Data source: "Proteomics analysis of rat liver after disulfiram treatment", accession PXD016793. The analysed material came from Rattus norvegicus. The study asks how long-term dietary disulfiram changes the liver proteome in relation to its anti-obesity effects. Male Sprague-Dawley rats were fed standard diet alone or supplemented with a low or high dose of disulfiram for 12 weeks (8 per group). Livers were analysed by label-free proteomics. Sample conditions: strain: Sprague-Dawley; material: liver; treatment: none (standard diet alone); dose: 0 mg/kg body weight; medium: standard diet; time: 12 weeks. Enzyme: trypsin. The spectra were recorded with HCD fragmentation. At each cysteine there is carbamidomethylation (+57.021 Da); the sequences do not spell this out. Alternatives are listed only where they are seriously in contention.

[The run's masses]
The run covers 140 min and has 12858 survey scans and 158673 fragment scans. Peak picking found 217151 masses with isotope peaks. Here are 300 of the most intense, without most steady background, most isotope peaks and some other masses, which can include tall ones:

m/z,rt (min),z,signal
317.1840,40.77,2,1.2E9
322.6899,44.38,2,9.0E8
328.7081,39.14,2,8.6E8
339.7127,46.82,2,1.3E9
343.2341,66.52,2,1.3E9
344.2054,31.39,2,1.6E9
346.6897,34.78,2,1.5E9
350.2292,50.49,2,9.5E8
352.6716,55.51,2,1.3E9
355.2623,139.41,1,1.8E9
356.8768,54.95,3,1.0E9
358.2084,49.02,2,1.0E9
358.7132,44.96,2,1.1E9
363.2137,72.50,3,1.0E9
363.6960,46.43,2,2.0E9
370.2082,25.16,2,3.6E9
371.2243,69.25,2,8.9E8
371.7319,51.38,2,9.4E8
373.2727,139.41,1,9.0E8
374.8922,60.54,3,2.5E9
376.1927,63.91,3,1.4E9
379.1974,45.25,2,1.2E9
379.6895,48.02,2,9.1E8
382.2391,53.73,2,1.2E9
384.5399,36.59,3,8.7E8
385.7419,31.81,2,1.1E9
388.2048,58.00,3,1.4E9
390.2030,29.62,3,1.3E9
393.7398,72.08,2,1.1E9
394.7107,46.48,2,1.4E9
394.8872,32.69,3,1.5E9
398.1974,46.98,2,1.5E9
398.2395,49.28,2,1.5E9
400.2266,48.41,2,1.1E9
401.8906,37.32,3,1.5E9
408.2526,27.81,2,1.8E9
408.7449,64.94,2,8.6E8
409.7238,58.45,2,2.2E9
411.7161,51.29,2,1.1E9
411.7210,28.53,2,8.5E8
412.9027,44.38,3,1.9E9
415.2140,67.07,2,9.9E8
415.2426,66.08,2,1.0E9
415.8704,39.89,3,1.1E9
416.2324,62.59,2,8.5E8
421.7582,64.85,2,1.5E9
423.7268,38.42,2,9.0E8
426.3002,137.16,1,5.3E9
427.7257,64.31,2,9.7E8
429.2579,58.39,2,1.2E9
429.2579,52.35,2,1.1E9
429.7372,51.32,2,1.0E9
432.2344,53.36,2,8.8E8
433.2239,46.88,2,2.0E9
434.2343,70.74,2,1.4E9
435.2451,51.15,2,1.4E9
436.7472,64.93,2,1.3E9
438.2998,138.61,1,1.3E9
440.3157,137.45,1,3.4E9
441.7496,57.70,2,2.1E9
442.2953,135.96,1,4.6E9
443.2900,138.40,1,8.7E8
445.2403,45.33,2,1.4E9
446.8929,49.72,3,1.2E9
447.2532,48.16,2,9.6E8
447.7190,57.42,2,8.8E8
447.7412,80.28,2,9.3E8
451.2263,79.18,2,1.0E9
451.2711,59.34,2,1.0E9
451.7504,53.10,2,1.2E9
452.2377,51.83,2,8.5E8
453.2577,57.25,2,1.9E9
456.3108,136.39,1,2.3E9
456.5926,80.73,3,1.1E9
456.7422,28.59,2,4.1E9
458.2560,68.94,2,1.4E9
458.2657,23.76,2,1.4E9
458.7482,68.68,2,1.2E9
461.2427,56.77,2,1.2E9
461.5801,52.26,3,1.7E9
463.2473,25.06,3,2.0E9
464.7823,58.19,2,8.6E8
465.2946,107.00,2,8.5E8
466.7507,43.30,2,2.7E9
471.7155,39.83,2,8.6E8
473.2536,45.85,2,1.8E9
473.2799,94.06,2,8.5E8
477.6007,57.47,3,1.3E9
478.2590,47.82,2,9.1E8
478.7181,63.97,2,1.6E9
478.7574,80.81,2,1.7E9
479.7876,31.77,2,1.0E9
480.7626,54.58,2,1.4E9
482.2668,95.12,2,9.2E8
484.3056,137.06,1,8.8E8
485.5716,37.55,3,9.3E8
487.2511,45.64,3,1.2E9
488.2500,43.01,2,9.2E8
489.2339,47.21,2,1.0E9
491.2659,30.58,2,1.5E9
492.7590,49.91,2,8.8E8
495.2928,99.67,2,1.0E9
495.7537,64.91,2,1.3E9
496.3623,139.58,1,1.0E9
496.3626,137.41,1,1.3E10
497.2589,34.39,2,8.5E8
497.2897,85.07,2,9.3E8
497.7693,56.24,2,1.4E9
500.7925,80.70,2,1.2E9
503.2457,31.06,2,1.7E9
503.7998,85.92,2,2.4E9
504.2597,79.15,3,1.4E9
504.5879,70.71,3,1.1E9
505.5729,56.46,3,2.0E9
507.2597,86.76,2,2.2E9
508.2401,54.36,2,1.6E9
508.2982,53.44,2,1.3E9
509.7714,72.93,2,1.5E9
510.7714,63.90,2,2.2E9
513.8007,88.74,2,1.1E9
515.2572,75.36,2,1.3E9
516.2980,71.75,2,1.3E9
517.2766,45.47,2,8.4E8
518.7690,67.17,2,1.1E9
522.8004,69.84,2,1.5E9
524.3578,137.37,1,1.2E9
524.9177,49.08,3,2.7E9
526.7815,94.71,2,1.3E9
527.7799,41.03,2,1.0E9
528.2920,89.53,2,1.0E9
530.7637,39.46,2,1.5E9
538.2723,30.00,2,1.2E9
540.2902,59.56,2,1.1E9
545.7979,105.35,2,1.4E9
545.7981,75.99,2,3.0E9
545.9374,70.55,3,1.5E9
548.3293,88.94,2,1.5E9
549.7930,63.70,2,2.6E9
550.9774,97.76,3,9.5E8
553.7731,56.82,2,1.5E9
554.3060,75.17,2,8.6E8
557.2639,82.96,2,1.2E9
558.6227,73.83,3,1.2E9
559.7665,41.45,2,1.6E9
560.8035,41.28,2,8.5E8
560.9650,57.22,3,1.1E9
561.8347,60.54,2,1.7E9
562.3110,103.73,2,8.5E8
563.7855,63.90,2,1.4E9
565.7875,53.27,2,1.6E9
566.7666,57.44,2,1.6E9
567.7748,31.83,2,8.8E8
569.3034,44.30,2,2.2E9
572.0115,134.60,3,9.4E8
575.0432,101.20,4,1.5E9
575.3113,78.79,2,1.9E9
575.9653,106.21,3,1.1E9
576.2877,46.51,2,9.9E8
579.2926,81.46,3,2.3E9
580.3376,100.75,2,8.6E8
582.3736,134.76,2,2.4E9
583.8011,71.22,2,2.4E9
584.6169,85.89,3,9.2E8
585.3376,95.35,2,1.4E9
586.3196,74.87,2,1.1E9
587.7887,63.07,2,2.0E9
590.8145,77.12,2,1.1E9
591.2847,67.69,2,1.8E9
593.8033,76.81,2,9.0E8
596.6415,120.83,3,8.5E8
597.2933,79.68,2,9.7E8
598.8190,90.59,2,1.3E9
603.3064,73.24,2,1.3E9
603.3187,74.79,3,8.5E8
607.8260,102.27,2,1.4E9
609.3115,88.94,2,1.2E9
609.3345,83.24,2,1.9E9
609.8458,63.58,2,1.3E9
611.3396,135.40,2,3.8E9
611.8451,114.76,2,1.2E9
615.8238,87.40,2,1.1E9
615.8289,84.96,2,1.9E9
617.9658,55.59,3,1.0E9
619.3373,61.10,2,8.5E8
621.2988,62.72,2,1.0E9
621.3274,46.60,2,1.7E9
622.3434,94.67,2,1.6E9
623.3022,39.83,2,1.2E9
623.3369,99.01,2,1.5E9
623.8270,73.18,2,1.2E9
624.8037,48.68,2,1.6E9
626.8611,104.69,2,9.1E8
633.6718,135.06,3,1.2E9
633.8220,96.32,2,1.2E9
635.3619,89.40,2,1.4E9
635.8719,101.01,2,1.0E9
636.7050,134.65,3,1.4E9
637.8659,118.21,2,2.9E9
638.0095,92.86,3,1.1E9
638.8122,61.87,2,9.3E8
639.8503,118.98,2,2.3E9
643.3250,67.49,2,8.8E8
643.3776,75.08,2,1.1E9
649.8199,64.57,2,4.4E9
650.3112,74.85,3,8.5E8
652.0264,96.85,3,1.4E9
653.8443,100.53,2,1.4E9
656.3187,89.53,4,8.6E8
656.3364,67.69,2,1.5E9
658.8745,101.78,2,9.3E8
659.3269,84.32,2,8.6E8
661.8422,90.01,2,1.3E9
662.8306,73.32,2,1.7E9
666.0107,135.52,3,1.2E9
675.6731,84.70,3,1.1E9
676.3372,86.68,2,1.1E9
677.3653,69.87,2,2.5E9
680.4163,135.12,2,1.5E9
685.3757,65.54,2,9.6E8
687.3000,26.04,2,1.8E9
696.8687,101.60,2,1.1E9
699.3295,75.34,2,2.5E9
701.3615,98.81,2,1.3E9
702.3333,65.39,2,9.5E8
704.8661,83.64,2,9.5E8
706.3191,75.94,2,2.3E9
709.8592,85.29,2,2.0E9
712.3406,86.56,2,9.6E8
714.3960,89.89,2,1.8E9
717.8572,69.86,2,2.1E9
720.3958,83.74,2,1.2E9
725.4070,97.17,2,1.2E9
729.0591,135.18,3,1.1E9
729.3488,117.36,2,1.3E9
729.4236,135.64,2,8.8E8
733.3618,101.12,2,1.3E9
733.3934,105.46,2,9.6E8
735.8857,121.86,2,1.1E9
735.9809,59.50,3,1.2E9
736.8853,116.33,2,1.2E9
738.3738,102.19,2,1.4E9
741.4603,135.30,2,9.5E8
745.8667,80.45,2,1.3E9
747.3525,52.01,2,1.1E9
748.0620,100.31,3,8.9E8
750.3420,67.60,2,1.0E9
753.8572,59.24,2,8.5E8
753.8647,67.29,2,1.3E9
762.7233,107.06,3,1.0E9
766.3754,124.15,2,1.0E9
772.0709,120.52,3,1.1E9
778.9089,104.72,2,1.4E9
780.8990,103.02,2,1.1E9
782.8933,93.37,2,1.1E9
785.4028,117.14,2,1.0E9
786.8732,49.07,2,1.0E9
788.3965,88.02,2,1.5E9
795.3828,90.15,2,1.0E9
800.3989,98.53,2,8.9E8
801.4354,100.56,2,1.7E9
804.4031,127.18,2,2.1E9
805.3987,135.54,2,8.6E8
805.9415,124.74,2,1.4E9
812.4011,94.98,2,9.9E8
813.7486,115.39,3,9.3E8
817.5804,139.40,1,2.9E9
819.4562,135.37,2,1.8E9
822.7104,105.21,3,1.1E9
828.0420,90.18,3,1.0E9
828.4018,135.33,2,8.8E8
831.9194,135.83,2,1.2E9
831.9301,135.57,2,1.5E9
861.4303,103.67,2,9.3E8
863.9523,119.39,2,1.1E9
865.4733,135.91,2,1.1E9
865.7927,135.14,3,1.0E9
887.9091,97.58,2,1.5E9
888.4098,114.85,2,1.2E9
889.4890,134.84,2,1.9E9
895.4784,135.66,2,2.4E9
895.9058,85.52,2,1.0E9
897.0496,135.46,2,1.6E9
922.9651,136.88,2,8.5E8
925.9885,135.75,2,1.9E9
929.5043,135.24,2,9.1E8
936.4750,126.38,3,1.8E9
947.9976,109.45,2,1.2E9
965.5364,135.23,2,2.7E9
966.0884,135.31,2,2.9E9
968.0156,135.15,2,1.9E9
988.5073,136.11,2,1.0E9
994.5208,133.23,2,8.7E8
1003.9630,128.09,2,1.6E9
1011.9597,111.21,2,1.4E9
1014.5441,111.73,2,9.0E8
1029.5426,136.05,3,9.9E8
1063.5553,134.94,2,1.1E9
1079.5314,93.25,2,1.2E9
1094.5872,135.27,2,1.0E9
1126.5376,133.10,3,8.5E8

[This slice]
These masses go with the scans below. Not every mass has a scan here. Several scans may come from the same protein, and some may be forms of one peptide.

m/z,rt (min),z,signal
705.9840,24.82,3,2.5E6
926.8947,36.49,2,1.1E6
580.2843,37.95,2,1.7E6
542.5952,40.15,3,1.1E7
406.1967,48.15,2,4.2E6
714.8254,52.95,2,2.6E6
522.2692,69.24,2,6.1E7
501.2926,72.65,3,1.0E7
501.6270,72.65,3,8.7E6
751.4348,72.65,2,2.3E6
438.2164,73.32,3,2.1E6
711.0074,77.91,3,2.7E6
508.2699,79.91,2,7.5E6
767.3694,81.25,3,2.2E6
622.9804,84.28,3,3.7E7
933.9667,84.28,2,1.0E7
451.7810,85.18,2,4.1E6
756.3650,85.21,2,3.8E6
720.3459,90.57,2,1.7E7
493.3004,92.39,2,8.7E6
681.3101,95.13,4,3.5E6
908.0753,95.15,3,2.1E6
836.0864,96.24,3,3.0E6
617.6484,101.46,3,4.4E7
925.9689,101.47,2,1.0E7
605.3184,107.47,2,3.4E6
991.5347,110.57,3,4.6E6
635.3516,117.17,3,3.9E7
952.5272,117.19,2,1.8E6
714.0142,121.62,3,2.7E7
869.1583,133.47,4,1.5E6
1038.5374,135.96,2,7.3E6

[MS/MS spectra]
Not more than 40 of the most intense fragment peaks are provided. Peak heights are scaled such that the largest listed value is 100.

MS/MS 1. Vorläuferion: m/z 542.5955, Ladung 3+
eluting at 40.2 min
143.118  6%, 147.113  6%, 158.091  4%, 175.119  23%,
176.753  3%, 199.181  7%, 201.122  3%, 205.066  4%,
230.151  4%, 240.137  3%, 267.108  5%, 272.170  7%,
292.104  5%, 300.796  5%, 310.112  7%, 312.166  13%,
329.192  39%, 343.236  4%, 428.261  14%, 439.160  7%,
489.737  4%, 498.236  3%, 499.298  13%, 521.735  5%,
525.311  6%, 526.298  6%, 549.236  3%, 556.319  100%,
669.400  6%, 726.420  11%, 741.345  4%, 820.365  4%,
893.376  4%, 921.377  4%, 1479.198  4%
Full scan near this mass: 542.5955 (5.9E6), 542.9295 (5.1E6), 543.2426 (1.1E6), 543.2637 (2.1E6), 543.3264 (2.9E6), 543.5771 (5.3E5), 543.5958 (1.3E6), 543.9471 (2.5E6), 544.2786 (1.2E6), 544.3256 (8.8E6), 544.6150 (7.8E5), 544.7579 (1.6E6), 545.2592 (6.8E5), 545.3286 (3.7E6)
Ions assigned: 556.319 is y6; 329.192 is y3; 175.119 is y1; 428.261 is y4; 499.298 is y5; 312.166 is y3-NH3; 726.420 is y8; 310.112 is b3; 439.160 is b4; 669.400 is y7; 292.104 is b3-H2O; 267.108 is int HE; 893.376 is b9-CH4SO; 158.091 is y1-NH3; 549.236 is b5-H2O
Proposed sequence: GDHEKGEM[+15.9949]GLGAVPGR, very high, 99%

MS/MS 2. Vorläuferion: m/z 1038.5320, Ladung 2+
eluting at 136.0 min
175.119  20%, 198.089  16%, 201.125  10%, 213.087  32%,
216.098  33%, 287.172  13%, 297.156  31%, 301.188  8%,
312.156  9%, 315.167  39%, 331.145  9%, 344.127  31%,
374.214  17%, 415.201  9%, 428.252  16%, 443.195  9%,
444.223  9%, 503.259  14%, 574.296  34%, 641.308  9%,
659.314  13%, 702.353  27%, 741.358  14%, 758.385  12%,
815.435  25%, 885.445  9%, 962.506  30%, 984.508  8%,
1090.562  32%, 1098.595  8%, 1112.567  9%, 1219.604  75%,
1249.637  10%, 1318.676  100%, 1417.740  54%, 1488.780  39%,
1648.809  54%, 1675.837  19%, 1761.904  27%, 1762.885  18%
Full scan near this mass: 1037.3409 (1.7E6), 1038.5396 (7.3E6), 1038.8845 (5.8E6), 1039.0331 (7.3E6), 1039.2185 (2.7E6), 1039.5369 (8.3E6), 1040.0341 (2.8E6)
Ions assigned: 1318.676 is y11; 1219.604 is y10; 1648.809 is y14; 1417.740 is y12; 315.167 is b3; 1488.780 is y13; 574.296 is y5; 216.098 is b2; 1090.562 is y9; 297.156 is b3-H2O; 962.506 is y8; 1761.904 is y15; 702.353 is y6; 815.435 is y7; 175.119 is y1; 374.214 is y3; 198.089 is b2-H2O; 428.252 is b4; 741.358 is b7-NH3; 503.259 is y4; 287.172 is a3; 659.314 is b6; 758.385 is b7; 201.125 is int TV; 331.145 is int CAV; 641.308 is b6-H2O
Proposed sequence: NTVLCAVVEQFLQAEQAR, very high, 99%

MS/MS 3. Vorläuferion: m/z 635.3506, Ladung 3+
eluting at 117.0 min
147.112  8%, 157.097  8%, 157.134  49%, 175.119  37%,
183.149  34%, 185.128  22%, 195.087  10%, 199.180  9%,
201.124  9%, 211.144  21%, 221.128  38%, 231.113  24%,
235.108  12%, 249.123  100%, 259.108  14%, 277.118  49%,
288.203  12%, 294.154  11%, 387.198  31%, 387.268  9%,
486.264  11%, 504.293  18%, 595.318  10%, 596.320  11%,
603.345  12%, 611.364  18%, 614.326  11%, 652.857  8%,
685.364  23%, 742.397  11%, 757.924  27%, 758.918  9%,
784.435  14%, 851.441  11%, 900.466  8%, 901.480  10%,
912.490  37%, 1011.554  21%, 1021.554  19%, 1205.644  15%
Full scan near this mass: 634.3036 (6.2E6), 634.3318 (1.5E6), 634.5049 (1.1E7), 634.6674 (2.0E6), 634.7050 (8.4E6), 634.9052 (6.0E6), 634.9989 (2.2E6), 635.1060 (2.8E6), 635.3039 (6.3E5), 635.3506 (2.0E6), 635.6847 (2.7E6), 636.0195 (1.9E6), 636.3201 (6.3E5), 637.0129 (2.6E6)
Ions assigned: 249.123 is a2; 277.118 is b2; 175.119 is y1; 912.490 is y8; 183.149 is int LP-CO; 387.198 is y3; 757.924 is y14^2+; 685.364 is y6; 211.144 is int LP; 1011.554 is y9; 504.293 is int PIVGH; 1205.644 is y11; 259.108 is b2-H2O; 784.435 is y7; 614.326 is y5; 596.320 is y5-H2O; 486.264 is y4; 294.154 is int VGH; 195.087 is int GH; 157.097 is int VG; 652.857 is y12^2+
Proposed sequence: EFLPIVGHVQVAQVPDR, very high, 99%

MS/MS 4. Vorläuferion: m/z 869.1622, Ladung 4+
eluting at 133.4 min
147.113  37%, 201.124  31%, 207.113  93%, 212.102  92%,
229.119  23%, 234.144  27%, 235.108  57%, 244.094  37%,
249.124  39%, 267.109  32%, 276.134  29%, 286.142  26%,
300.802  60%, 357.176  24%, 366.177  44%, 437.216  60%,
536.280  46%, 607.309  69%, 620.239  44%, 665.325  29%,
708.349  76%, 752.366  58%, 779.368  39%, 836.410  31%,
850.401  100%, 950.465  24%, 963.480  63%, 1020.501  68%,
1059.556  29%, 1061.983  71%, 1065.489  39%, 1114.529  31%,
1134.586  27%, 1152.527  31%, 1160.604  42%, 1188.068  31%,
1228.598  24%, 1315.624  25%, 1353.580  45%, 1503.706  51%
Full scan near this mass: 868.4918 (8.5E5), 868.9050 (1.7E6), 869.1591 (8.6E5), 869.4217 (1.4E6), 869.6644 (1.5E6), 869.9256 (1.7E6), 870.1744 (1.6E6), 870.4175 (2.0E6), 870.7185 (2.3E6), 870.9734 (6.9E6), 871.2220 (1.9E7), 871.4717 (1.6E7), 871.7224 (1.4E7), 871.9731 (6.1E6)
Ions assigned: 850.401 is b8; 708.349 is y8; 607.309 is y7; 1020.501 is b10; 963.480 is b9; 437.216 is b4; 536.280 is b5; 1353.580 is y14; 366.177 is b3; 779.368 is b7; 1065.489 is y11; 244.094 is int EN; 147.113 is y1; 267.109 is b2; 836.410 is y9; 201.124 is int VE-CO; 1152.527 is y12; 665.325 is b6; 276.134 is int QF; 234.144 is y2; 286.142 is int GLD; 357.176 is int LDQ; 950.465 is y10; 229.119 is int VE
Proposed sequence: [+42.0106]-SHVAVENALGLDQQFAGLDLNSSDNQTGGSTASK, very high, 99%

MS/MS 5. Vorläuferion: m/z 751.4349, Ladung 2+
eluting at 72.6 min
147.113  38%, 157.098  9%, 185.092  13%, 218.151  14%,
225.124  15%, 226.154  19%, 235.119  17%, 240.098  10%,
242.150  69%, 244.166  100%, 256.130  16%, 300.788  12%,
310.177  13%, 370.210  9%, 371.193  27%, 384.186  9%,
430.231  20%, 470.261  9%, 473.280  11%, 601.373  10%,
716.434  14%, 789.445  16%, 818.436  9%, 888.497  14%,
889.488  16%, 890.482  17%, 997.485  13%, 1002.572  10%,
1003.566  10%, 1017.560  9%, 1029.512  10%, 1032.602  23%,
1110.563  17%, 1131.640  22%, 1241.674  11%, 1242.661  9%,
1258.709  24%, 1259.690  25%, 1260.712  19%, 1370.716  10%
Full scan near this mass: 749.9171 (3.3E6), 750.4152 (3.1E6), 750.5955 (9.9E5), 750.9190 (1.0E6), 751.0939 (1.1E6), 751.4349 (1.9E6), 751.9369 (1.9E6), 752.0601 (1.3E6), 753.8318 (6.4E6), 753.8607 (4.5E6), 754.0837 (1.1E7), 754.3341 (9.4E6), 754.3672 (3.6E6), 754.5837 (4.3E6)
Ions assigned: 244.166 is y2; 242.150 is b2; 147.113 is y1; 371.193 is b3; 1258.709 is b11; 1032.602 is y9; 1260.712 is y11; 226.154 is y2-H2O; 225.124 is b2-NH3; 716.434 is y6; 1241.674 is b11-NH3; 470.261 is b4
Proposed sequence: LQEVSTKPVYIPK, very high, 99%

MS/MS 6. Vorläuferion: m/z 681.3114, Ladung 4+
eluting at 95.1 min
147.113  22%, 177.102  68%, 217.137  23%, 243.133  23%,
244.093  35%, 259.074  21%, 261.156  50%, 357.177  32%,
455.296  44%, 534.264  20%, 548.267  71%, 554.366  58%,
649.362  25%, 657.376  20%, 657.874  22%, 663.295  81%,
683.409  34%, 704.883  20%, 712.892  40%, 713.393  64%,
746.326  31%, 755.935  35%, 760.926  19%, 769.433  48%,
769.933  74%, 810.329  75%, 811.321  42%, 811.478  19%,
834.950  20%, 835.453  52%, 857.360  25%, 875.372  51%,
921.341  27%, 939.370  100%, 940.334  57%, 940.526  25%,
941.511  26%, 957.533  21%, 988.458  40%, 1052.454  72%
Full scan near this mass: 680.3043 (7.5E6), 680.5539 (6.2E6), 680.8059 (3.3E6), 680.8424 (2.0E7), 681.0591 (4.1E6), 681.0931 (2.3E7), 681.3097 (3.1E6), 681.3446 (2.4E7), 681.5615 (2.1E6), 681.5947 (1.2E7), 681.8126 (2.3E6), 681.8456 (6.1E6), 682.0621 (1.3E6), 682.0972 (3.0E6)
Ions assigned: 177.102 is a2; 534.264 is y6
Proposed sequence: GFGSSYHPVCELVCLENTHSSAGGR at M+1, low, 40%; or other, low, 60%

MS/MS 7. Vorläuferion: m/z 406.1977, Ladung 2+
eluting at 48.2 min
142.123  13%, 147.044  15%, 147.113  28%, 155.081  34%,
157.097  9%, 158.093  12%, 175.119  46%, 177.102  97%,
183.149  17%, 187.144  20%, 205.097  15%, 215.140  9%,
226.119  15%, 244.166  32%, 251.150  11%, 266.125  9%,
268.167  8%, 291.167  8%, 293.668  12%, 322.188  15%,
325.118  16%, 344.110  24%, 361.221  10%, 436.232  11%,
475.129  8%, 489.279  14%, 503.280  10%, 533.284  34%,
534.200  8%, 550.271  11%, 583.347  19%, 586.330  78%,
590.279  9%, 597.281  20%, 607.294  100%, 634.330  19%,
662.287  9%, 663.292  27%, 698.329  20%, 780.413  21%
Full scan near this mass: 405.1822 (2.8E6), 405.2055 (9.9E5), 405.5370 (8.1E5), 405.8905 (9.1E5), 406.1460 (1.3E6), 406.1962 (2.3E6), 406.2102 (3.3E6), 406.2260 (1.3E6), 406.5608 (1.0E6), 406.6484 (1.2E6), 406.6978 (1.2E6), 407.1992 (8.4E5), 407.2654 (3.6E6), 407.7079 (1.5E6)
Ions assigned: 607.294 is y5; 177.102 is a2; 175.119 is y1; 322.188 is y2; 205.097 is b2; 158.093 is y1-NH3; 550.271 is y4; 436.232 is y3
Proposed sequence: GFGNNFR, very high, 99%

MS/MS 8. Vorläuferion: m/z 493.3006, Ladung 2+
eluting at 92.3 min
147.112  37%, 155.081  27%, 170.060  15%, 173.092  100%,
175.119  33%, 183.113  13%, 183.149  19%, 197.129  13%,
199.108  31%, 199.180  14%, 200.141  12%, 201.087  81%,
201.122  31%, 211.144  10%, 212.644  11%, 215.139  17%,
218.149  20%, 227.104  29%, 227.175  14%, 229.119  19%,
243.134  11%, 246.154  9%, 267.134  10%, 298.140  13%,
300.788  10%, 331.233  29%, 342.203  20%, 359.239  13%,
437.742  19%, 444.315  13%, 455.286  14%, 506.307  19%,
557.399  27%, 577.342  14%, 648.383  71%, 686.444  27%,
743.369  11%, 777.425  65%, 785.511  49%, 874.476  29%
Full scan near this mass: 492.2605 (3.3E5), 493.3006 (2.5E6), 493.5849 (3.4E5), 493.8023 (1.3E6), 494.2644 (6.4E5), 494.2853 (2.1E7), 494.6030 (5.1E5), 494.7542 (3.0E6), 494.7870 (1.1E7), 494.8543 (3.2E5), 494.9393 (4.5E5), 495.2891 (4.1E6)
Ions assigned: 173.092 is a2; 201.087 is b2; 785.511 is y7; 147.112 is y1; 201.122 is y2-NH3; 331.233 is y3; 686.444 is y6; 557.399 is y5; 218.149 is y2; 342.203 is int VEL; 229.119 is int EV; 215.139 is int EL-CO; 227.175 is int LI; 199.180 is int LI-CO; 455.286 is int VELI; 444.315 is y4; 200.141 is y2-H2O; 243.134 is int EL
Proposed sequence: AEVELILAK, very high, 99%
Looks chimeric with: LPEAAFLAR (2+), giving 175.119 is y1; 211.144 is b2; 246.154 is y2; 359.239 is y3; 506.307 is y4; 577.342 is y5; 648.383 is y6; 777.425 is y7; 874.476 is y8

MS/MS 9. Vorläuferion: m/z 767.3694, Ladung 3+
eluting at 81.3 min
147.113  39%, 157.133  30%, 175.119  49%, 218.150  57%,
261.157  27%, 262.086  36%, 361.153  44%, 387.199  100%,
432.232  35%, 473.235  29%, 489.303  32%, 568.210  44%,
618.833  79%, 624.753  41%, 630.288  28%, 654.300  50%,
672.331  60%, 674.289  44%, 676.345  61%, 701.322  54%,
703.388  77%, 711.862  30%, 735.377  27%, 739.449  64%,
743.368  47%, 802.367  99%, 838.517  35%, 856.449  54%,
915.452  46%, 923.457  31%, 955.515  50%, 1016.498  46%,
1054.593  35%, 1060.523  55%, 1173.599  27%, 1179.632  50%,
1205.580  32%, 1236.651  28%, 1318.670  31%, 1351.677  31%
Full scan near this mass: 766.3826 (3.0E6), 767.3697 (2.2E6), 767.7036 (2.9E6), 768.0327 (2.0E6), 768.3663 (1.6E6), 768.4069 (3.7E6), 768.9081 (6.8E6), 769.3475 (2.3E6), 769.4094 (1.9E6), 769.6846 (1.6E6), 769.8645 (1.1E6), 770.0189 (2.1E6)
Ions assigned: 387.199 is y3; 802.367 is y7; 701.322 is y6; 175.119 is y1; 915.452 is y8; 1016.498 is y9; 630.288 is y5
Proposed sequence: QEEGLHAGTM[+15.9949]LTTLTAQDPDR, high, 90%

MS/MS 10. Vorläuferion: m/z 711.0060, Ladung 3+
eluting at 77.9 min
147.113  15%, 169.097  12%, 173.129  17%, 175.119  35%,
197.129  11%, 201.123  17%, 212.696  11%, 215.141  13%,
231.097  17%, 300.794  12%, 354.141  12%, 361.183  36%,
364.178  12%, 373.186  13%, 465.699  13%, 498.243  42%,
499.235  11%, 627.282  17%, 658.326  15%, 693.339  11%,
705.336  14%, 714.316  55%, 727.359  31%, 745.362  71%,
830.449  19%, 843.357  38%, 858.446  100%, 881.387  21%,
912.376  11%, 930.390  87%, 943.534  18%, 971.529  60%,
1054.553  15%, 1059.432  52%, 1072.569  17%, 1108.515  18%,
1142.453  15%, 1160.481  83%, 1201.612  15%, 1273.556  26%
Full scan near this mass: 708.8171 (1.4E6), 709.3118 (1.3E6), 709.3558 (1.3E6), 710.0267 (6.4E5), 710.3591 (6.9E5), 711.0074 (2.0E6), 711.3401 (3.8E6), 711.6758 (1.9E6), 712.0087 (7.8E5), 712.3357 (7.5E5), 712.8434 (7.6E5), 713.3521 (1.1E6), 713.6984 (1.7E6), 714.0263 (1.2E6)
Ions assigned: 858.446 is b7; 930.390 is y8; 1160.481 is y10; 745.362 is b6; 971.529 is b8; 714.316 is y6; 1059.432 is y9; 498.243 is y4; 843.357 is y7; 361.183 is y3; 175.119 is y1; 727.359 is b6-H2O; 1273.556 is y11; 830.449 is a7; 943.534 is a8; 173.129 is int SL-CO; 627.282 is y5; 1072.569 is b9; 201.123 is int SL; 231.097 is int TE; 1201.612 is b10; 658.326 is b5; 705.336 is prec-NH3^3+; 373.186 is b6^2+; 215.141 is int LT; 465.699 is y8^2+; 354.141 is int SEH; 364.178 is b6-H2O^2+; 197.129 is int LT-H2O; 912.376 is y8-H2O
Proposed sequence: RPEFQSLLTESESEHGER, very high, 99%

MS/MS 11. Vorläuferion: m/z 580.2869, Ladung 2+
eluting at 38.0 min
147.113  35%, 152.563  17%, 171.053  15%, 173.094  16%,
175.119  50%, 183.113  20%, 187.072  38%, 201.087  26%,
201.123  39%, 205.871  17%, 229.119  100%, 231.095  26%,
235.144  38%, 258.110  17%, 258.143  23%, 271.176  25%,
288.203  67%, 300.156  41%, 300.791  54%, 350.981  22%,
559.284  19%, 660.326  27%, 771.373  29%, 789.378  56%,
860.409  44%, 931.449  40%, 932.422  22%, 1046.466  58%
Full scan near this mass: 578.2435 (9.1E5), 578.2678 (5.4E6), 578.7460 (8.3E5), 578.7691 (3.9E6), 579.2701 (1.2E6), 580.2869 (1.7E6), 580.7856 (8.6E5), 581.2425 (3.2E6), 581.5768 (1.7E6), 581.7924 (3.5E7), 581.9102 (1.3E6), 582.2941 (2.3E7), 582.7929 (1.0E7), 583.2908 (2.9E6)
Ions assigned: 229.119 is b2; 1046.466 is y10; 789.378 is y7; 860.409 is y8; 300.156 is b3; 931.449 is y9; 201.123 is a2; 187.072 is int DA; 147.113 is y1; 771.373 is y7-H2O; 660.326 is y6; 201.087 is int AE; 559.284 is y5; 258.110 is int DAA; 173.094 is int AE-CO
Proposed sequence: IDAAETSSTHK, high, 90%

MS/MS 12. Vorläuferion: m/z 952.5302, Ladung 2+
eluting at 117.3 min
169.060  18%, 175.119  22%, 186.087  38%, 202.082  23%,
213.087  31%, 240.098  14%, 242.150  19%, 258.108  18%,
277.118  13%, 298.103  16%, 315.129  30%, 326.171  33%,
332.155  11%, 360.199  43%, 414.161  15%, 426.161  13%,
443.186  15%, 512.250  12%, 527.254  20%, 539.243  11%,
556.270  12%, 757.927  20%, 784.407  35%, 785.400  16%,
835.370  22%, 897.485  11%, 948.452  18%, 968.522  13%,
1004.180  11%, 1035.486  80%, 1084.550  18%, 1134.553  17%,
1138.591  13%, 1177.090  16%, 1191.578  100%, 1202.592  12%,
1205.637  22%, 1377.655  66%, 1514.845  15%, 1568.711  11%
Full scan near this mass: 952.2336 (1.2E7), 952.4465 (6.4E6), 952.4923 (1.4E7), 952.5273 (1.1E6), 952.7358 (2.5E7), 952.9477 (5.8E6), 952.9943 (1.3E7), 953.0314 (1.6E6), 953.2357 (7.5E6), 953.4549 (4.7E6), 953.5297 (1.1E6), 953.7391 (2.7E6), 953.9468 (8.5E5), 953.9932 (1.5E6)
The same neutral mass as scan 3, in a different charge state and at about the same time. The peaks in common include that scan's b2, y1, y11 and y14^2+.
Ions assigned: 1205.637 is y11; 175.119 is y1; 757.927 is y14^2+; 1514.845 is y14; 277.118 is b2
Proposed sequence: EFLPIVGHVQVAQVPDR, high, 90%

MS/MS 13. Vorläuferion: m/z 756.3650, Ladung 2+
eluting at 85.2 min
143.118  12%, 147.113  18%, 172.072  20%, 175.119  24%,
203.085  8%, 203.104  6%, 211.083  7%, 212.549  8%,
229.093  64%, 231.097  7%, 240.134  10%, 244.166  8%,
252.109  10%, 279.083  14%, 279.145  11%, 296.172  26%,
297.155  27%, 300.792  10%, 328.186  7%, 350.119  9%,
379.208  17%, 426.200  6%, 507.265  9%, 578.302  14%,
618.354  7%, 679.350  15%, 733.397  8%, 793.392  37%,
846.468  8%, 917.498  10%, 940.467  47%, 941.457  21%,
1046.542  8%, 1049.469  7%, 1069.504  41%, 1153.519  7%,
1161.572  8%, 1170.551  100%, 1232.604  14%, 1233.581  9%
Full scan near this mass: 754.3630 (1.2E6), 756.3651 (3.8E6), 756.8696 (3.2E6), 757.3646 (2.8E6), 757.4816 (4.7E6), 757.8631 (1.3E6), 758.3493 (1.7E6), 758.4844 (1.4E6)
Ions assigned: 1170.551 is y10; 229.093 is b3; 940.467 is y8; 1069.504 is y9; 793.392 is y7; 175.119 is y1; 172.072 is b2; 379.208 is y3; 679.350 is y6; 578.302 is y5; 507.265 is y4; 211.083 is b3-H2O; 231.097 is int TE; 1153.519 is y10-NH3; 203.104 is int TE-CO; 426.200 is b5-NH3
Proposed sequence: GNGITEFNTAQGFR, moderate, 75%; or GNGLTEFNTAQGFR, very low, 20%
The I/L forms fit the peaks equally well.

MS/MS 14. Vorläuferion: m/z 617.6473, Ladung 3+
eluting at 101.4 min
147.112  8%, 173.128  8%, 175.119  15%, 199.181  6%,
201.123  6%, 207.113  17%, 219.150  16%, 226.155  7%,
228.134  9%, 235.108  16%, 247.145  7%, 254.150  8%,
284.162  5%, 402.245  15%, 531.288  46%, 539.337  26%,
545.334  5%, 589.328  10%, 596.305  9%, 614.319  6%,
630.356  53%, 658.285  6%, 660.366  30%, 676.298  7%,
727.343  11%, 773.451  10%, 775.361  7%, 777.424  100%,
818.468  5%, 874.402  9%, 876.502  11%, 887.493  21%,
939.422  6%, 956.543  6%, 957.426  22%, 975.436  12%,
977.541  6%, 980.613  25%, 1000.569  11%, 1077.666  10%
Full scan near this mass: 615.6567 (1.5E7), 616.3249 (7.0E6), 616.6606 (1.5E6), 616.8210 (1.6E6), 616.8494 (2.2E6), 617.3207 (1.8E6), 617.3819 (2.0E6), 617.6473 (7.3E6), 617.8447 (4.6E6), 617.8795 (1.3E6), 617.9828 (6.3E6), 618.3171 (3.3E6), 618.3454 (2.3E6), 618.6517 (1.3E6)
Ions assigned: 777.424 is y6; 630.356 is y5; 531.288 is y4; 957.426 is b9-H2O; 219.150 is int VF-CO; 402.245 is y3; 175.119 is y1; 975.436 is b9; 876.502 is y7; 727.343 is b7-H2O; 596.305 is b6-H2O; 874.402 is b8; 228.134 is int NL; 173.128 is int TV-CO; 247.145 is int VF; 201.123 is int TV; 614.319 is b6; 977.541 is y8
Proposed sequence: EAVKGEMETVFVENLR, very high, 99%

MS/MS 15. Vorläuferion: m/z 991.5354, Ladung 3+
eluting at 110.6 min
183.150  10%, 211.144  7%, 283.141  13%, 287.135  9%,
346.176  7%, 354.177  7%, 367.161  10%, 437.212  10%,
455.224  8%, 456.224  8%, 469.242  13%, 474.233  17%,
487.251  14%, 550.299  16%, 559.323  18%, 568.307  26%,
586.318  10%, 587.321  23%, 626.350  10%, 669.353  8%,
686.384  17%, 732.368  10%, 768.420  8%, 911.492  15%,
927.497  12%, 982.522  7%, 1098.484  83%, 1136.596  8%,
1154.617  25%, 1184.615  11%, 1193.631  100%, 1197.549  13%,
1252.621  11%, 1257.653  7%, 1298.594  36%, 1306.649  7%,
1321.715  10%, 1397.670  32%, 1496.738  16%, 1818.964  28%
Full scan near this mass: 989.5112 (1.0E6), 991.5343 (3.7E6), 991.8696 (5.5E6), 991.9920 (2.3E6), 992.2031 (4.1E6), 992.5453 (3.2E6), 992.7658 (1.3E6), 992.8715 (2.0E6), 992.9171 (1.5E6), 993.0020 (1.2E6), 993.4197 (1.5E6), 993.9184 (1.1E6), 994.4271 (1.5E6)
Ions assigned: 1193.631 is y12; 1818.964 is y18; 568.307 is int PGQATI; 1154.617 is b12; 587.321 is b6; 559.323 is a6; 474.233 is int PTFGA; 686.384 is y7; 911.492 is y9; 283.141 is int PGQ; 1184.615 is y24-H2O^2+; 1321.715 is y13; 626.350 is int PDATLK; 183.150 is a2; 437.212 is int PQPN; 1136.596 is b12-H2O; 768.420 is y15^2+; 669.353 is y7-NH3; 455.224 is int PGQAT; 346.176 is int PTF; 982.522 is y10; 211.144 is b2; 354.177 is int APGQ; 1257.653 is y26^2+
Proposed sequence: LPTFGAPGQATIPDATLKPNAPQPNSAAVK, high, 90%

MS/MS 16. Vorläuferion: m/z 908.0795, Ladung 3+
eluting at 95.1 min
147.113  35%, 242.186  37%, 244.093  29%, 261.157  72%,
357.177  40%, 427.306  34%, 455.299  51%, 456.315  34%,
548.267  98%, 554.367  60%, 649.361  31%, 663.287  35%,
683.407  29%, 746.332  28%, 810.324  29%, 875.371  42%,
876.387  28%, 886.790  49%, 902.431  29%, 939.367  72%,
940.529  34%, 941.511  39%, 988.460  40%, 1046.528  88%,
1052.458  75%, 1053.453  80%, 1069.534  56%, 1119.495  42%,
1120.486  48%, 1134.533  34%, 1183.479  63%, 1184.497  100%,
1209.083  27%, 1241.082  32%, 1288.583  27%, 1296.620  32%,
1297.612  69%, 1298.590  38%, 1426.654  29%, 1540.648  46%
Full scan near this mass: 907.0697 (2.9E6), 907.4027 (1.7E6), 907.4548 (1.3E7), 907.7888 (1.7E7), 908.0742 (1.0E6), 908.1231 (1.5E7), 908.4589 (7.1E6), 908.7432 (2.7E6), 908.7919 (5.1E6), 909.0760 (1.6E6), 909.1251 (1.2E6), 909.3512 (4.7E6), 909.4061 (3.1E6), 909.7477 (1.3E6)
Ions assigned: 1134.533 is y20-H2O^2+; 1288.583 is y12
Proposed sequence: GFGSSYHPVCELVCLENTHSSAGGR at M+1, low, 45%; or other, low, 55%

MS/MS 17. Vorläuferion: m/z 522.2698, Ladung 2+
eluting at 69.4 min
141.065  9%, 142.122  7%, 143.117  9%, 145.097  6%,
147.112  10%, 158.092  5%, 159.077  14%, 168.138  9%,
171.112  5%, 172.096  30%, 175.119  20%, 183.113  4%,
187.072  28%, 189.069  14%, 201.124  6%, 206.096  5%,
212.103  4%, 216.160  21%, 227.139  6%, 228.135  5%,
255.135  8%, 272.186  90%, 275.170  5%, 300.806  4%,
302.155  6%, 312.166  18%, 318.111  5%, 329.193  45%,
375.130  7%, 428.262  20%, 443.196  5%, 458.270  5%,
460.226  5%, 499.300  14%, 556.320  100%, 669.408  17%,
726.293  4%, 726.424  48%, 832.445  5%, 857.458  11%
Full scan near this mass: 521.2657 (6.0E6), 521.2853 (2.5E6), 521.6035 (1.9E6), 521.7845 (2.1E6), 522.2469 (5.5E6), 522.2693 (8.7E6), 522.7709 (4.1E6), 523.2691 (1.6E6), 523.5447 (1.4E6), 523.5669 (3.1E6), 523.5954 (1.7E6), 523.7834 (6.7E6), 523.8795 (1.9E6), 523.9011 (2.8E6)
Against scan 1, the neutral mass is about 582.24 Da lighter. Recurring here: that scan's y1, y3, y4, y5, y6, y7 and y8.
Ions assigned: 556.320 is y6; 726.424 is y8; 329.193 is y3; 187.072 is b2; 175.119 is y1; 428.262 is y4; 312.166 is y3-NH3; 669.408 is y7; 159.077 is a2; 499.300 is y5; 189.069 is int MG; 857.458 is y9; 143.117 is int GL-CO; 375.130 is b4; 302.155 is int MGL; 171.112 is int GL; 228.135 is int GLG; 318.111 is b3; 158.092 is y1-NH3
Proposed sequence: GEMGLGAVPGR, very high, 99%

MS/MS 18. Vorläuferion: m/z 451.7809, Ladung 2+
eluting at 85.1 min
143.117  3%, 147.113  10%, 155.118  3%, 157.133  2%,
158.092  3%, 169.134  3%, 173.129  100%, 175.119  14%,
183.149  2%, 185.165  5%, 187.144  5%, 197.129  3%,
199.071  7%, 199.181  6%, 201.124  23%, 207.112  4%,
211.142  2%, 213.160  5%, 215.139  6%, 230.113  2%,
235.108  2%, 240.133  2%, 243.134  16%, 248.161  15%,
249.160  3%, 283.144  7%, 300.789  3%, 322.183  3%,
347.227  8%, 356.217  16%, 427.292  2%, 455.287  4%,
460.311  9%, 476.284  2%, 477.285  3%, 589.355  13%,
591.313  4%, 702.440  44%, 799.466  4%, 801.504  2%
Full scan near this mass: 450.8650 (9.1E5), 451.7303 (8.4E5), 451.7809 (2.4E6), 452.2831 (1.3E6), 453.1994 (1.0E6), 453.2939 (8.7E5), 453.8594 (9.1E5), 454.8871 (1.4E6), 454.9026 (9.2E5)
Ions assigned: 173.129 is a2; 702.440 is y6; 201.124 is b2; 243.134 is int LE; 356.217 is int LEL; 248.161 is y2; 589.355 is y5; 147.113 is y1; 460.311 is y4; 347.227 is y3; 215.139 is int LE-CO; 185.165 is int VL-CO; 213.160 is int VL; 455.287 is int VLEL; 801.504 is y7
Proposed sequence: TVLELVTK, very high, 99%

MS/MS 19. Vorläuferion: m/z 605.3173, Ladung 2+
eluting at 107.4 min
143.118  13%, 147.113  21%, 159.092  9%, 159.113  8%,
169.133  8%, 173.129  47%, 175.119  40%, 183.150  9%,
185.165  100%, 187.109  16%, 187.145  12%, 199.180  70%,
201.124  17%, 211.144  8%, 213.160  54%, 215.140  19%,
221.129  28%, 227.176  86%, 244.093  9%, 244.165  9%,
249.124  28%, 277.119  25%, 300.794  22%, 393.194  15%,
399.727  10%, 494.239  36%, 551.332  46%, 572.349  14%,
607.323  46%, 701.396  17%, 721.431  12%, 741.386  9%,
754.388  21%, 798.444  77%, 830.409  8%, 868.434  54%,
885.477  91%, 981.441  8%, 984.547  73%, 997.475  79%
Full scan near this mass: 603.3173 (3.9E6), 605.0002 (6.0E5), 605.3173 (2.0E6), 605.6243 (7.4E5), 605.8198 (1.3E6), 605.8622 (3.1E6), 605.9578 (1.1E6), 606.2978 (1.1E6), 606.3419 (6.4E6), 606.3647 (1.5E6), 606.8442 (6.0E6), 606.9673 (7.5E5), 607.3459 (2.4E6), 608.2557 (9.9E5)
Ions assigned: 185.165 is a2; 997.475 is y8; 868.434 is y7; 213.160 is b2; 607.323 is y5; 175.119 is y1; 494.239 is y4; 754.388 is y6; 393.194 is y3
Proposed sequence: VLENFLTMSR, very high, 99%
Looks chimeric with: LLVSPEGLNIR (2+), giving 227.176 is b2; 572.349 is y5; 701.396 is y6; 798.444 is y7; 885.477 is y8; 984.547 is y9

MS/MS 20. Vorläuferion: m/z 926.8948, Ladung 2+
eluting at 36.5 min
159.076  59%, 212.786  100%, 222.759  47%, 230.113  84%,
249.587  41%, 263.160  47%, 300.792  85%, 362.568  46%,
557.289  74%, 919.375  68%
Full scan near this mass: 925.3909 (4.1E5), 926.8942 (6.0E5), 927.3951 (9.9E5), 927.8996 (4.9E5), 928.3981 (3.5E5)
Ions assigned: 230.113 is b3; 557.289 is y4; 919.375 is y7; 159.076 is b2
Proposed sequence: SAASSSDTQVSCDHCLK, high, 90%

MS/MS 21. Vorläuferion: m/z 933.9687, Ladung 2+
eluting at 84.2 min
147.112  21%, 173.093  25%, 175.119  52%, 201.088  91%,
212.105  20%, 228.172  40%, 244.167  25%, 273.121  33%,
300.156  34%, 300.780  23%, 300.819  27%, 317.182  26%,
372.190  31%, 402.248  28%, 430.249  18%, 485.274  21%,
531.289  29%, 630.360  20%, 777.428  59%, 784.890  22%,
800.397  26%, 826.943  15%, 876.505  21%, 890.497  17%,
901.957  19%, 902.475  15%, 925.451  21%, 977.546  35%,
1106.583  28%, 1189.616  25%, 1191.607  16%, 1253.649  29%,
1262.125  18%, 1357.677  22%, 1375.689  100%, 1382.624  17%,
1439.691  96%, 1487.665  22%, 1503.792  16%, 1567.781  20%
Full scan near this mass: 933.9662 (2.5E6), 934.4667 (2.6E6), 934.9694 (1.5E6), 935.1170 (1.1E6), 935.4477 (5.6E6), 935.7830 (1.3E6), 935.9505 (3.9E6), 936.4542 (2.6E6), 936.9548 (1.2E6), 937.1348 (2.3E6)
Against scan 14, this peptide measures about 16.00 Da heavier. Recurring here: scan 14's y1, y3, y4, y5, y6, y7 and y8.
Ions assigned: 1375.689 is y12-CH4SO; 1439.691 is y12; 201.088 is b2; 777.428 is y6; 175.119 is y1; 228.172 is int VK; 977.546 is y8; 300.156 is b3; 531.289 is y4; 402.248 is y3; 1106.583 is y9; 173.093 is a2; 485.274 is b5; 876.505 is y7; 925.451 is prec-NH3^2+; 630.360 is y5; 1567.781 is y13; 1503.792 is y13-CH4SO
Proposed sequence: EAVKGEM[+15.9949]ETVFVENLR, very high, 99%

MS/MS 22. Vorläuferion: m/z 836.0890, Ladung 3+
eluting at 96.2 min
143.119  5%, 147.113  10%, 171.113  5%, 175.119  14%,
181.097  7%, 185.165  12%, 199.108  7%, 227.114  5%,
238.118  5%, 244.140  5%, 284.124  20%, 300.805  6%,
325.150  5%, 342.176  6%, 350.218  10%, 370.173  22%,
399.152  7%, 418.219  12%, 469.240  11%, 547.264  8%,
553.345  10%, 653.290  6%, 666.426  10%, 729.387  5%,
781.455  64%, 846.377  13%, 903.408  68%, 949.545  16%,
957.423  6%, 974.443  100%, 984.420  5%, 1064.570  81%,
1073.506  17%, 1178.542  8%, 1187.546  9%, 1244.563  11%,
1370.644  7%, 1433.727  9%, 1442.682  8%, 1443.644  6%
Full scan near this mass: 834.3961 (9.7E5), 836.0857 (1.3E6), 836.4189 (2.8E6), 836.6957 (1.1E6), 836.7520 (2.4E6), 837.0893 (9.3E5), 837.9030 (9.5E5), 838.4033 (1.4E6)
Ions assigned: 974.443 is y9; 1064.570 is b10; 903.408 is y8; 781.455 is b7; 370.173 is int PTGN; 284.124 is int DPA; 1073.506 is y10; 949.545 is b9; 175.119 is y1; 846.377 is y7; 418.219 is y3; 1244.563 is y12; 469.240 is int PTGNV; 666.426 is b6; 553.345 is b5; 1187.546 is y11; 1433.727 is b14; 1442.682 is y14; 547.264 is y4; 181.097 is int PT-H2O; 399.152 is int DPAD; 199.108 is int PT; 342.176 is int GNVA; 957.423 is y9-NH3; 227.114 is b2-NH3; 171.113 is int VA; 244.140 is b2; 143.119 is int VA-CO
Proposed sequence: SRPVILDPADPTGNVAGGNQEGWR, very high, 99%

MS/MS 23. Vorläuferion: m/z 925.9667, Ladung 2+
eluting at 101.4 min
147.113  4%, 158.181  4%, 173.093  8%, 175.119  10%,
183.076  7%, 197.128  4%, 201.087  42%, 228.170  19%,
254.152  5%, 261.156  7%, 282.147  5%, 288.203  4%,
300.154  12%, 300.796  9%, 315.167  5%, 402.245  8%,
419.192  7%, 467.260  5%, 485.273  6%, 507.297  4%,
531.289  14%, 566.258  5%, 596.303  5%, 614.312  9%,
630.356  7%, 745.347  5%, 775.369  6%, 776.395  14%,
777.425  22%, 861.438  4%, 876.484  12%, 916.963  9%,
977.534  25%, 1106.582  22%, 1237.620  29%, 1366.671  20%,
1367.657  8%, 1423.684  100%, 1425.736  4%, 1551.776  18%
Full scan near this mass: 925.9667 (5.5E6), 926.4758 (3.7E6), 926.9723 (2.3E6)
Same neutral mass as scan 14, in a different charge state and at about the same time. Recurring here: that scan's b6, y1, y3, y4, y5, y6, y7 and y8.
Ions assigned: 1423.684 is y12; 201.087 is b2; 1237.620 is y10; 977.534 is y8; 1106.582 is y9; 777.425 is y6; 1366.671 is y11; 228.170 is int VK; 1551.776 is y13; 531.289 is y4; 776.395 is y13^2+; 300.154 is b3; 876.484 is y7; 175.119 is y1; 614.312 is b6; 916.963 is prec-H2O^2+; 173.093 is a2; 402.245 is y3; 630.356 is y5; 183.076 is b2-H2O; 485.273 is b5; 596.303 is b6-H2O; 282.147 is b3-H2O; 467.260 is b5-H2O; 745.347 is b7; 315.167 is int KGE; 861.438 is y15^2+; 288.203 is y2
Proposed sequence: EAVKGEMETVFVENLR, very high, 99%

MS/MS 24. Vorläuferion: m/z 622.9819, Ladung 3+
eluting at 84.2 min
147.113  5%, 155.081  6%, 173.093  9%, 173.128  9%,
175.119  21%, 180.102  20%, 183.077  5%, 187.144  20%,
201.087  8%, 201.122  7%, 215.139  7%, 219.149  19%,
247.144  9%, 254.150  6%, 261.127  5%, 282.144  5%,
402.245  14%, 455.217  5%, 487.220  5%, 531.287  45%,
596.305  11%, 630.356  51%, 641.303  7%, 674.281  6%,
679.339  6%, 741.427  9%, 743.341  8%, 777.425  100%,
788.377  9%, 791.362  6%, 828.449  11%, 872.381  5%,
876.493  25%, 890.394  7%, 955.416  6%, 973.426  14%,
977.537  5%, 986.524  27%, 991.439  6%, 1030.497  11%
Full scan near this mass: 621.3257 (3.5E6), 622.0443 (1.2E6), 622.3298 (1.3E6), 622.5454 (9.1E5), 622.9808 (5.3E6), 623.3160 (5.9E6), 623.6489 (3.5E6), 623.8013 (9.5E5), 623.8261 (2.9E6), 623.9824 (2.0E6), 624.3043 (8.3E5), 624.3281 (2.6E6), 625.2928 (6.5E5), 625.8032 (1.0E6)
Same neutral mass as scan 21, at another charge and at about the same time. Shared peaks include scan 21's b2, y1, y3, y4, y5, y6, y7 and y8.
Ions assigned: 777.425 is y6; 630.356 is y5; 531.287 is y4; 876.493 is y7; 175.119 is y1; 219.149 is int VF-CO; 973.426 is b9-H2O; 402.245 is y3; 596.305 is b6-H2O; 173.093 is a2; 173.128 is int TV-CO; 247.144 is int VF; 743.341 is b7-H2O; 201.087 is b2; 201.122 is int TV; 890.394 is b8; 991.439 is b9; 977.537 is y8; 183.077 is b2-H2O; 872.381 is b8-H2O; 282.144 is b3-H2O; 487.220 is b9-H2O^2+
Proposed sequence: EAVKGEM[+15.9949]ETVFVENLR, very high, 99%

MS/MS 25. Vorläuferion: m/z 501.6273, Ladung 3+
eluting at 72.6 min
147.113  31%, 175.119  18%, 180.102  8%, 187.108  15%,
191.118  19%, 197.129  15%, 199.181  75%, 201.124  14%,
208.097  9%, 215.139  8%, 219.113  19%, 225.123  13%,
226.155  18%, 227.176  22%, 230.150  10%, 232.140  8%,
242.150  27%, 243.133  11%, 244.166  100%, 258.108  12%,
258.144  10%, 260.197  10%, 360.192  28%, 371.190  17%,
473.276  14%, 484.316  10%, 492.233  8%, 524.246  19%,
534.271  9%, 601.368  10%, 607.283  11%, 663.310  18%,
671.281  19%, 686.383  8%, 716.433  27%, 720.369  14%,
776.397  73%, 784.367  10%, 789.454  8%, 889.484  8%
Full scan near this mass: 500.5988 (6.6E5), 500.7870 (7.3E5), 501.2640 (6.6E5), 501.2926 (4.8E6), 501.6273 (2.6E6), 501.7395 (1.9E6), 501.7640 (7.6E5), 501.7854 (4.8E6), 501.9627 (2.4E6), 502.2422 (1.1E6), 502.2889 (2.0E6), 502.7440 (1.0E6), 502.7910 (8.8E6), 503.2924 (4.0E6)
Ions assigned: 244.166 is y2; 147.113 is y1; 360.192 is int PVY; 242.150 is b2; 716.433 is y6; 226.155 is y2-H2O; 371.190 is b3; 473.276 is int PVYI; 225.123 is b2-NH3; 686.383 is y12-NH3^2+
Proposed sequence: LQEVSTKPVYIPK at M+1, high, 85%; or other, very low, 15%

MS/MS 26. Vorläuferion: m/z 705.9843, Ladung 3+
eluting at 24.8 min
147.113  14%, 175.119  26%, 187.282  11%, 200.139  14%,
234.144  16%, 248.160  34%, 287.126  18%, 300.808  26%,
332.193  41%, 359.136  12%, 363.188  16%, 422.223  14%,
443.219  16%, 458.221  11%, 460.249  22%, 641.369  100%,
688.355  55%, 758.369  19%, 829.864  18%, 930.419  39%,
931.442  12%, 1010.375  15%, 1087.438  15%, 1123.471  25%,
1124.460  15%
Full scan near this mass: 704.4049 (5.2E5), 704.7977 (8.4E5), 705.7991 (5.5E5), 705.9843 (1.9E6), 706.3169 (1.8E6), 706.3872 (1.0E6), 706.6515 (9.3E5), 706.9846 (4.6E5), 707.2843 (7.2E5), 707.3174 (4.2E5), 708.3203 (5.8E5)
Ions assigned: 930.419 is y9; 758.369 is y7; 829.864 is y16^2+; 234.144 is y2; 1087.438 is b10; 147.113 is y1; 422.223 is y4; 200.139 is b2; 458.221 is b4
Proposed sequence: KAEEPCNSGNVGDHAQSTSK, high, 90%

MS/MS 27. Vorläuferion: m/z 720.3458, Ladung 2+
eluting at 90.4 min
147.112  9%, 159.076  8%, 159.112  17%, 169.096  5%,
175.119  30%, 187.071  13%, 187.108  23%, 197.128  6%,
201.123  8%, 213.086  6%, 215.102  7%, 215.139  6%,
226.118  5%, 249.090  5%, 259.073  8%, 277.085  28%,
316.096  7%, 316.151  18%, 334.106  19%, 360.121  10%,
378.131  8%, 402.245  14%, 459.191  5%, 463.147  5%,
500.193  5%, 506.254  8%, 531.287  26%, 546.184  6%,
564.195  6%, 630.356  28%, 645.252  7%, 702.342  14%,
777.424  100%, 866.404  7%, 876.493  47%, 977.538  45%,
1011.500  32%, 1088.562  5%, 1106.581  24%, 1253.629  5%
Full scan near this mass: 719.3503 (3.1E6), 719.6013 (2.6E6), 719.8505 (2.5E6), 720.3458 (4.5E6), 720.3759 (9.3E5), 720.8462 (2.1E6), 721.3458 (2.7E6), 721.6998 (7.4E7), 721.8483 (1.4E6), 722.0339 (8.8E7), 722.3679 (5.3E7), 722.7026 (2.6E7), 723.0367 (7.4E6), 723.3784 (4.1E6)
Compared with scan 21, the neutral mass is about 427.25 Da lighter. Recurring here: scan 21's y1, y3, y4, y5, y6, y7, y8 and y9.
Ions assigned: 777.424 is y6; 876.493 is y7; 977.538 is y8; 175.119 is y1; 630.356 is y5; 277.085 is int EM[+15.9949]; 531.287 is y4; 1106.581 is y9; 334.106 is b3; 402.245 is y3; 187.071 is b2; 360.121 is int M[+15.9949]ET-H2O; 259.073 is int EM[+15.9949]-H2O; 201.123 is int TV; 378.131 is int M[+15.9949]ET; 159.076 is a2; 645.252 is b6-H2O; 316.096 is b3-H2O; 546.184 is b5-H2O; 564.195 is b5; 249.090 is int EM[+15.9949]-CO; 463.147 is b4; 1088.562 is y9-H2O
Proposed sequence: GEM[+15.9949]ETVFVENLR, very high, 99%

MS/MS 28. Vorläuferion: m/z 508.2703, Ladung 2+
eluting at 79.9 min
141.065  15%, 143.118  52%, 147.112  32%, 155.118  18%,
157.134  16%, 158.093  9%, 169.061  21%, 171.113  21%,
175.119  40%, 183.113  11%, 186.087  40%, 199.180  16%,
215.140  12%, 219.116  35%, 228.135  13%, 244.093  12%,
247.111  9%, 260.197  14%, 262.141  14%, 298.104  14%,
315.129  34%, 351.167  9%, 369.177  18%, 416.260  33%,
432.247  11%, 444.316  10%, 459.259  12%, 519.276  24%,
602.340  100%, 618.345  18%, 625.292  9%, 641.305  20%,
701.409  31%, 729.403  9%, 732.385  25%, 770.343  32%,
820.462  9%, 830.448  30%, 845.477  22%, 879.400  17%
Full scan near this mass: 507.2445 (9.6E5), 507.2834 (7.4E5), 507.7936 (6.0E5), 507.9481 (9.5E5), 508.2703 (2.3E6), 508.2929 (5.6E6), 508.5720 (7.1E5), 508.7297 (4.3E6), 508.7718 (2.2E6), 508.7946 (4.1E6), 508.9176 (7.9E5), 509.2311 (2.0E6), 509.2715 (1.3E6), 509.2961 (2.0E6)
Ions assigned: 602.340 is y5; 186.087 is b2; 175.119 is y1; 315.129 is b3; 416.260 is y4; 701.409 is y6; 830.448 is y7; 169.061 is b2-NH3; 298.104 is b3-NH3; 158.093 is a2
Proposed sequence: ANEVWGALR, very high, 99%

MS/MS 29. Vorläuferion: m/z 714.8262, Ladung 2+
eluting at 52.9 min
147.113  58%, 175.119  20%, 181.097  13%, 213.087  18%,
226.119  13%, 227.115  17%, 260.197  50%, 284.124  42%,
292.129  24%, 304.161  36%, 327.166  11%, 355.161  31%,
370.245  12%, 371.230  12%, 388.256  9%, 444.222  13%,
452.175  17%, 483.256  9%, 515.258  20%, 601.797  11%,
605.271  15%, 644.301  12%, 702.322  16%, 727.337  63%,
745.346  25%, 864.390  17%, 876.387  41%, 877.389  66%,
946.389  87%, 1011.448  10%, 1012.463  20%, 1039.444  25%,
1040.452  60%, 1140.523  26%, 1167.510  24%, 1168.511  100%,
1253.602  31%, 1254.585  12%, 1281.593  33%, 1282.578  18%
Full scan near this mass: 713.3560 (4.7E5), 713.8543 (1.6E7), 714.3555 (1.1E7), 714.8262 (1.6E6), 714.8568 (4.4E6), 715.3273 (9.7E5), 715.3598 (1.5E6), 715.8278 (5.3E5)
Ions assigned: 727.337 is y6; 304.161 is y2; 515.258 is y4; 175.119 is y1; 864.390 is y7; 452.175 is b4; 702.322 is b6; 601.797 is y10^2+
Proposed sequence: [-17.0265]-QDPQLHPDNPER, very high, 99%
Looks chimeric with: SRAEAETMYQIK (2+), giving 147.113 is y1; 260.197 is y2; 388.256 is y3; 444.222 is b4; 644.301 is b6; 745.346 is b7; 876.387 is b8; 1039.444 is b9; 1167.510 is b10

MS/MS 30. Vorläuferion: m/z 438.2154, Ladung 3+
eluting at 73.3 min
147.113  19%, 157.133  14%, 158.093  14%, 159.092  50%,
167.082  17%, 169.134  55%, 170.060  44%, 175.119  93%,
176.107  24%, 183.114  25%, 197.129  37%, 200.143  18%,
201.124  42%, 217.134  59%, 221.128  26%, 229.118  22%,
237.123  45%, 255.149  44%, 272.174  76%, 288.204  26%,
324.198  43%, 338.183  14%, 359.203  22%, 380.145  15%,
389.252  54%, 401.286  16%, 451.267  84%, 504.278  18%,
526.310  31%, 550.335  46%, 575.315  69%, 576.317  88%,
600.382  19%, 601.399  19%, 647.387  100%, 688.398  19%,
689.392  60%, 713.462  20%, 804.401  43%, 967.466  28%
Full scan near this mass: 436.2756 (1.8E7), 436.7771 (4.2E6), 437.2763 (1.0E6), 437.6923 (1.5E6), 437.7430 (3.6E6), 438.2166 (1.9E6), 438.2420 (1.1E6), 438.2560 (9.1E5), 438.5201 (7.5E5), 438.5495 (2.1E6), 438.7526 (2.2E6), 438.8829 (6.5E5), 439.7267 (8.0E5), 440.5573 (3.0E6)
Ions assigned: 175.119 is y1; 217.134 is a2; 389.252 is y3; 255.149 is y4-NH3^2+; 804.401 is y6; 526.310 is y4; 967.466 is y7; 288.204 is y2; 380.145 is int TYD; 158.093 is y1-NH3
Proposed sequence: PFTYDYHTLR, very high, 99%

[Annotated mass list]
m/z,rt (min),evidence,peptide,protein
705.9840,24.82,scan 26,KAEEPCNSGNVGDHAQSTSK,Trim25
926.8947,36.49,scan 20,SAASSSDTQVSCDHCLK,Trim25
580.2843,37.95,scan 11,IDAAETSSTHK,Trim25
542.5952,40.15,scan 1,GDHEKGEM[+15.9949]GLGAVPGR,Hyi
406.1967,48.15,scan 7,GFGNNFR,Hexb
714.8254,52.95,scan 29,[-17.0265]-QDPQLHPDNPER,Mrpl28
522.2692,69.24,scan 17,GEMGLGAVPGR,Hyi
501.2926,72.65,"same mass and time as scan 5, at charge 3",LQEVSTKPVYIPK,Trim25
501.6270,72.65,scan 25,LQEVSTKPVYIPK at M+1,Trim25
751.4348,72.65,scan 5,LQEVSTKPVYIPK,Trim25
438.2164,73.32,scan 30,PFTYDYHTLR,Fxyd1
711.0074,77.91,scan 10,RPEFQSLLTESESEHGER,Epm2aip1
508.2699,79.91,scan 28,ANEVWGALR,Hexb
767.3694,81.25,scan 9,QEEGLHAGTM[+15.9949]LTTLTAQDPDR,Cdh2
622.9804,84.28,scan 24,EAVKGEM[+15.9949]ETVFVENLR,Hyi
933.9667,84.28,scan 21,EAVKGEM[+15.9949]ETVFVENLR,Hyi
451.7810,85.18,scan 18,TVLELVTK,a variant or close relative of Oas1i
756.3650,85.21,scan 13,GNGITEFNTAQGFR (I or L uncertain),Oas1i
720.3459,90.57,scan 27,GEM[+15.9949]ETVFVENLR,Hyi
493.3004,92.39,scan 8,AEVELILAK,Trim25
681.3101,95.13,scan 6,GFGSSYHPVCELVCLENTHSSAGGR at M+1 (only a guess),"Tha1, if the peptide is right"
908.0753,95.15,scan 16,GFGSSYHPVCELVCLENTHSSAGGR at M+1 (only a guess),"Tha1, if the peptide is right"
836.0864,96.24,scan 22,SRPVILDPADPTGNVAGGNQEGWR,Oas1i
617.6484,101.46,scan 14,EAVKGEMETVFVENLR,Hyi
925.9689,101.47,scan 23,EAVKGEMETVFVENLR,Hyi
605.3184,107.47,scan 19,VLENFLTMSR,Trim25
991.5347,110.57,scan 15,LPTFGAPGQATIPDATLKPNAPQPNSAAVK,Trim25
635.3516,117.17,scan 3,EFLPIVGHVQVAQVPDR,Hyi
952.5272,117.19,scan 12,EFLPIVGHVQVAQVPDR,Hyi
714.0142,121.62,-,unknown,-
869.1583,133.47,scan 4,[+42.0106]-SHVAVENALGLDQQFAGLDLNSSDNQTGGSTASK,Ddx3x
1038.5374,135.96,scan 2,NTVLCAVVEQFLQAEQAR,Trim25

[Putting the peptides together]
- Scans 1, 3, 12, 14, 17, 21, 23, 24 and 27: 5 peptides of Putative hydroxypyruvate isomerase (Hyi, F1LZJ4). These scans cover residues 67-82, 119-134 and 203-219 of its 277 residues.
- Scans 2, 5, 8, 11, 15, 19, 20, 25 and 26: 8 peptides of E3 ubiquitin/ISG15 ligase TRIM25 (Trim25, Q6P7B3). These scans cover residues 66-83, 95-111, 251-261, 292-300, 313-325, 358-377, 422-451 and 454-463 of its 643 residues.
- Scans 7 and 28: 2 peptides of Beta-hexosaminidase subunit beta (Hexb, Q6AXR4). These scans cover residues 140-148 and 353-359 of its 537 residues.
- Scans 13, 18 and 22: 3 peptides of 2'-5' oligoadenylate synthase (Oas1i, F7ES39) or of its close relatives.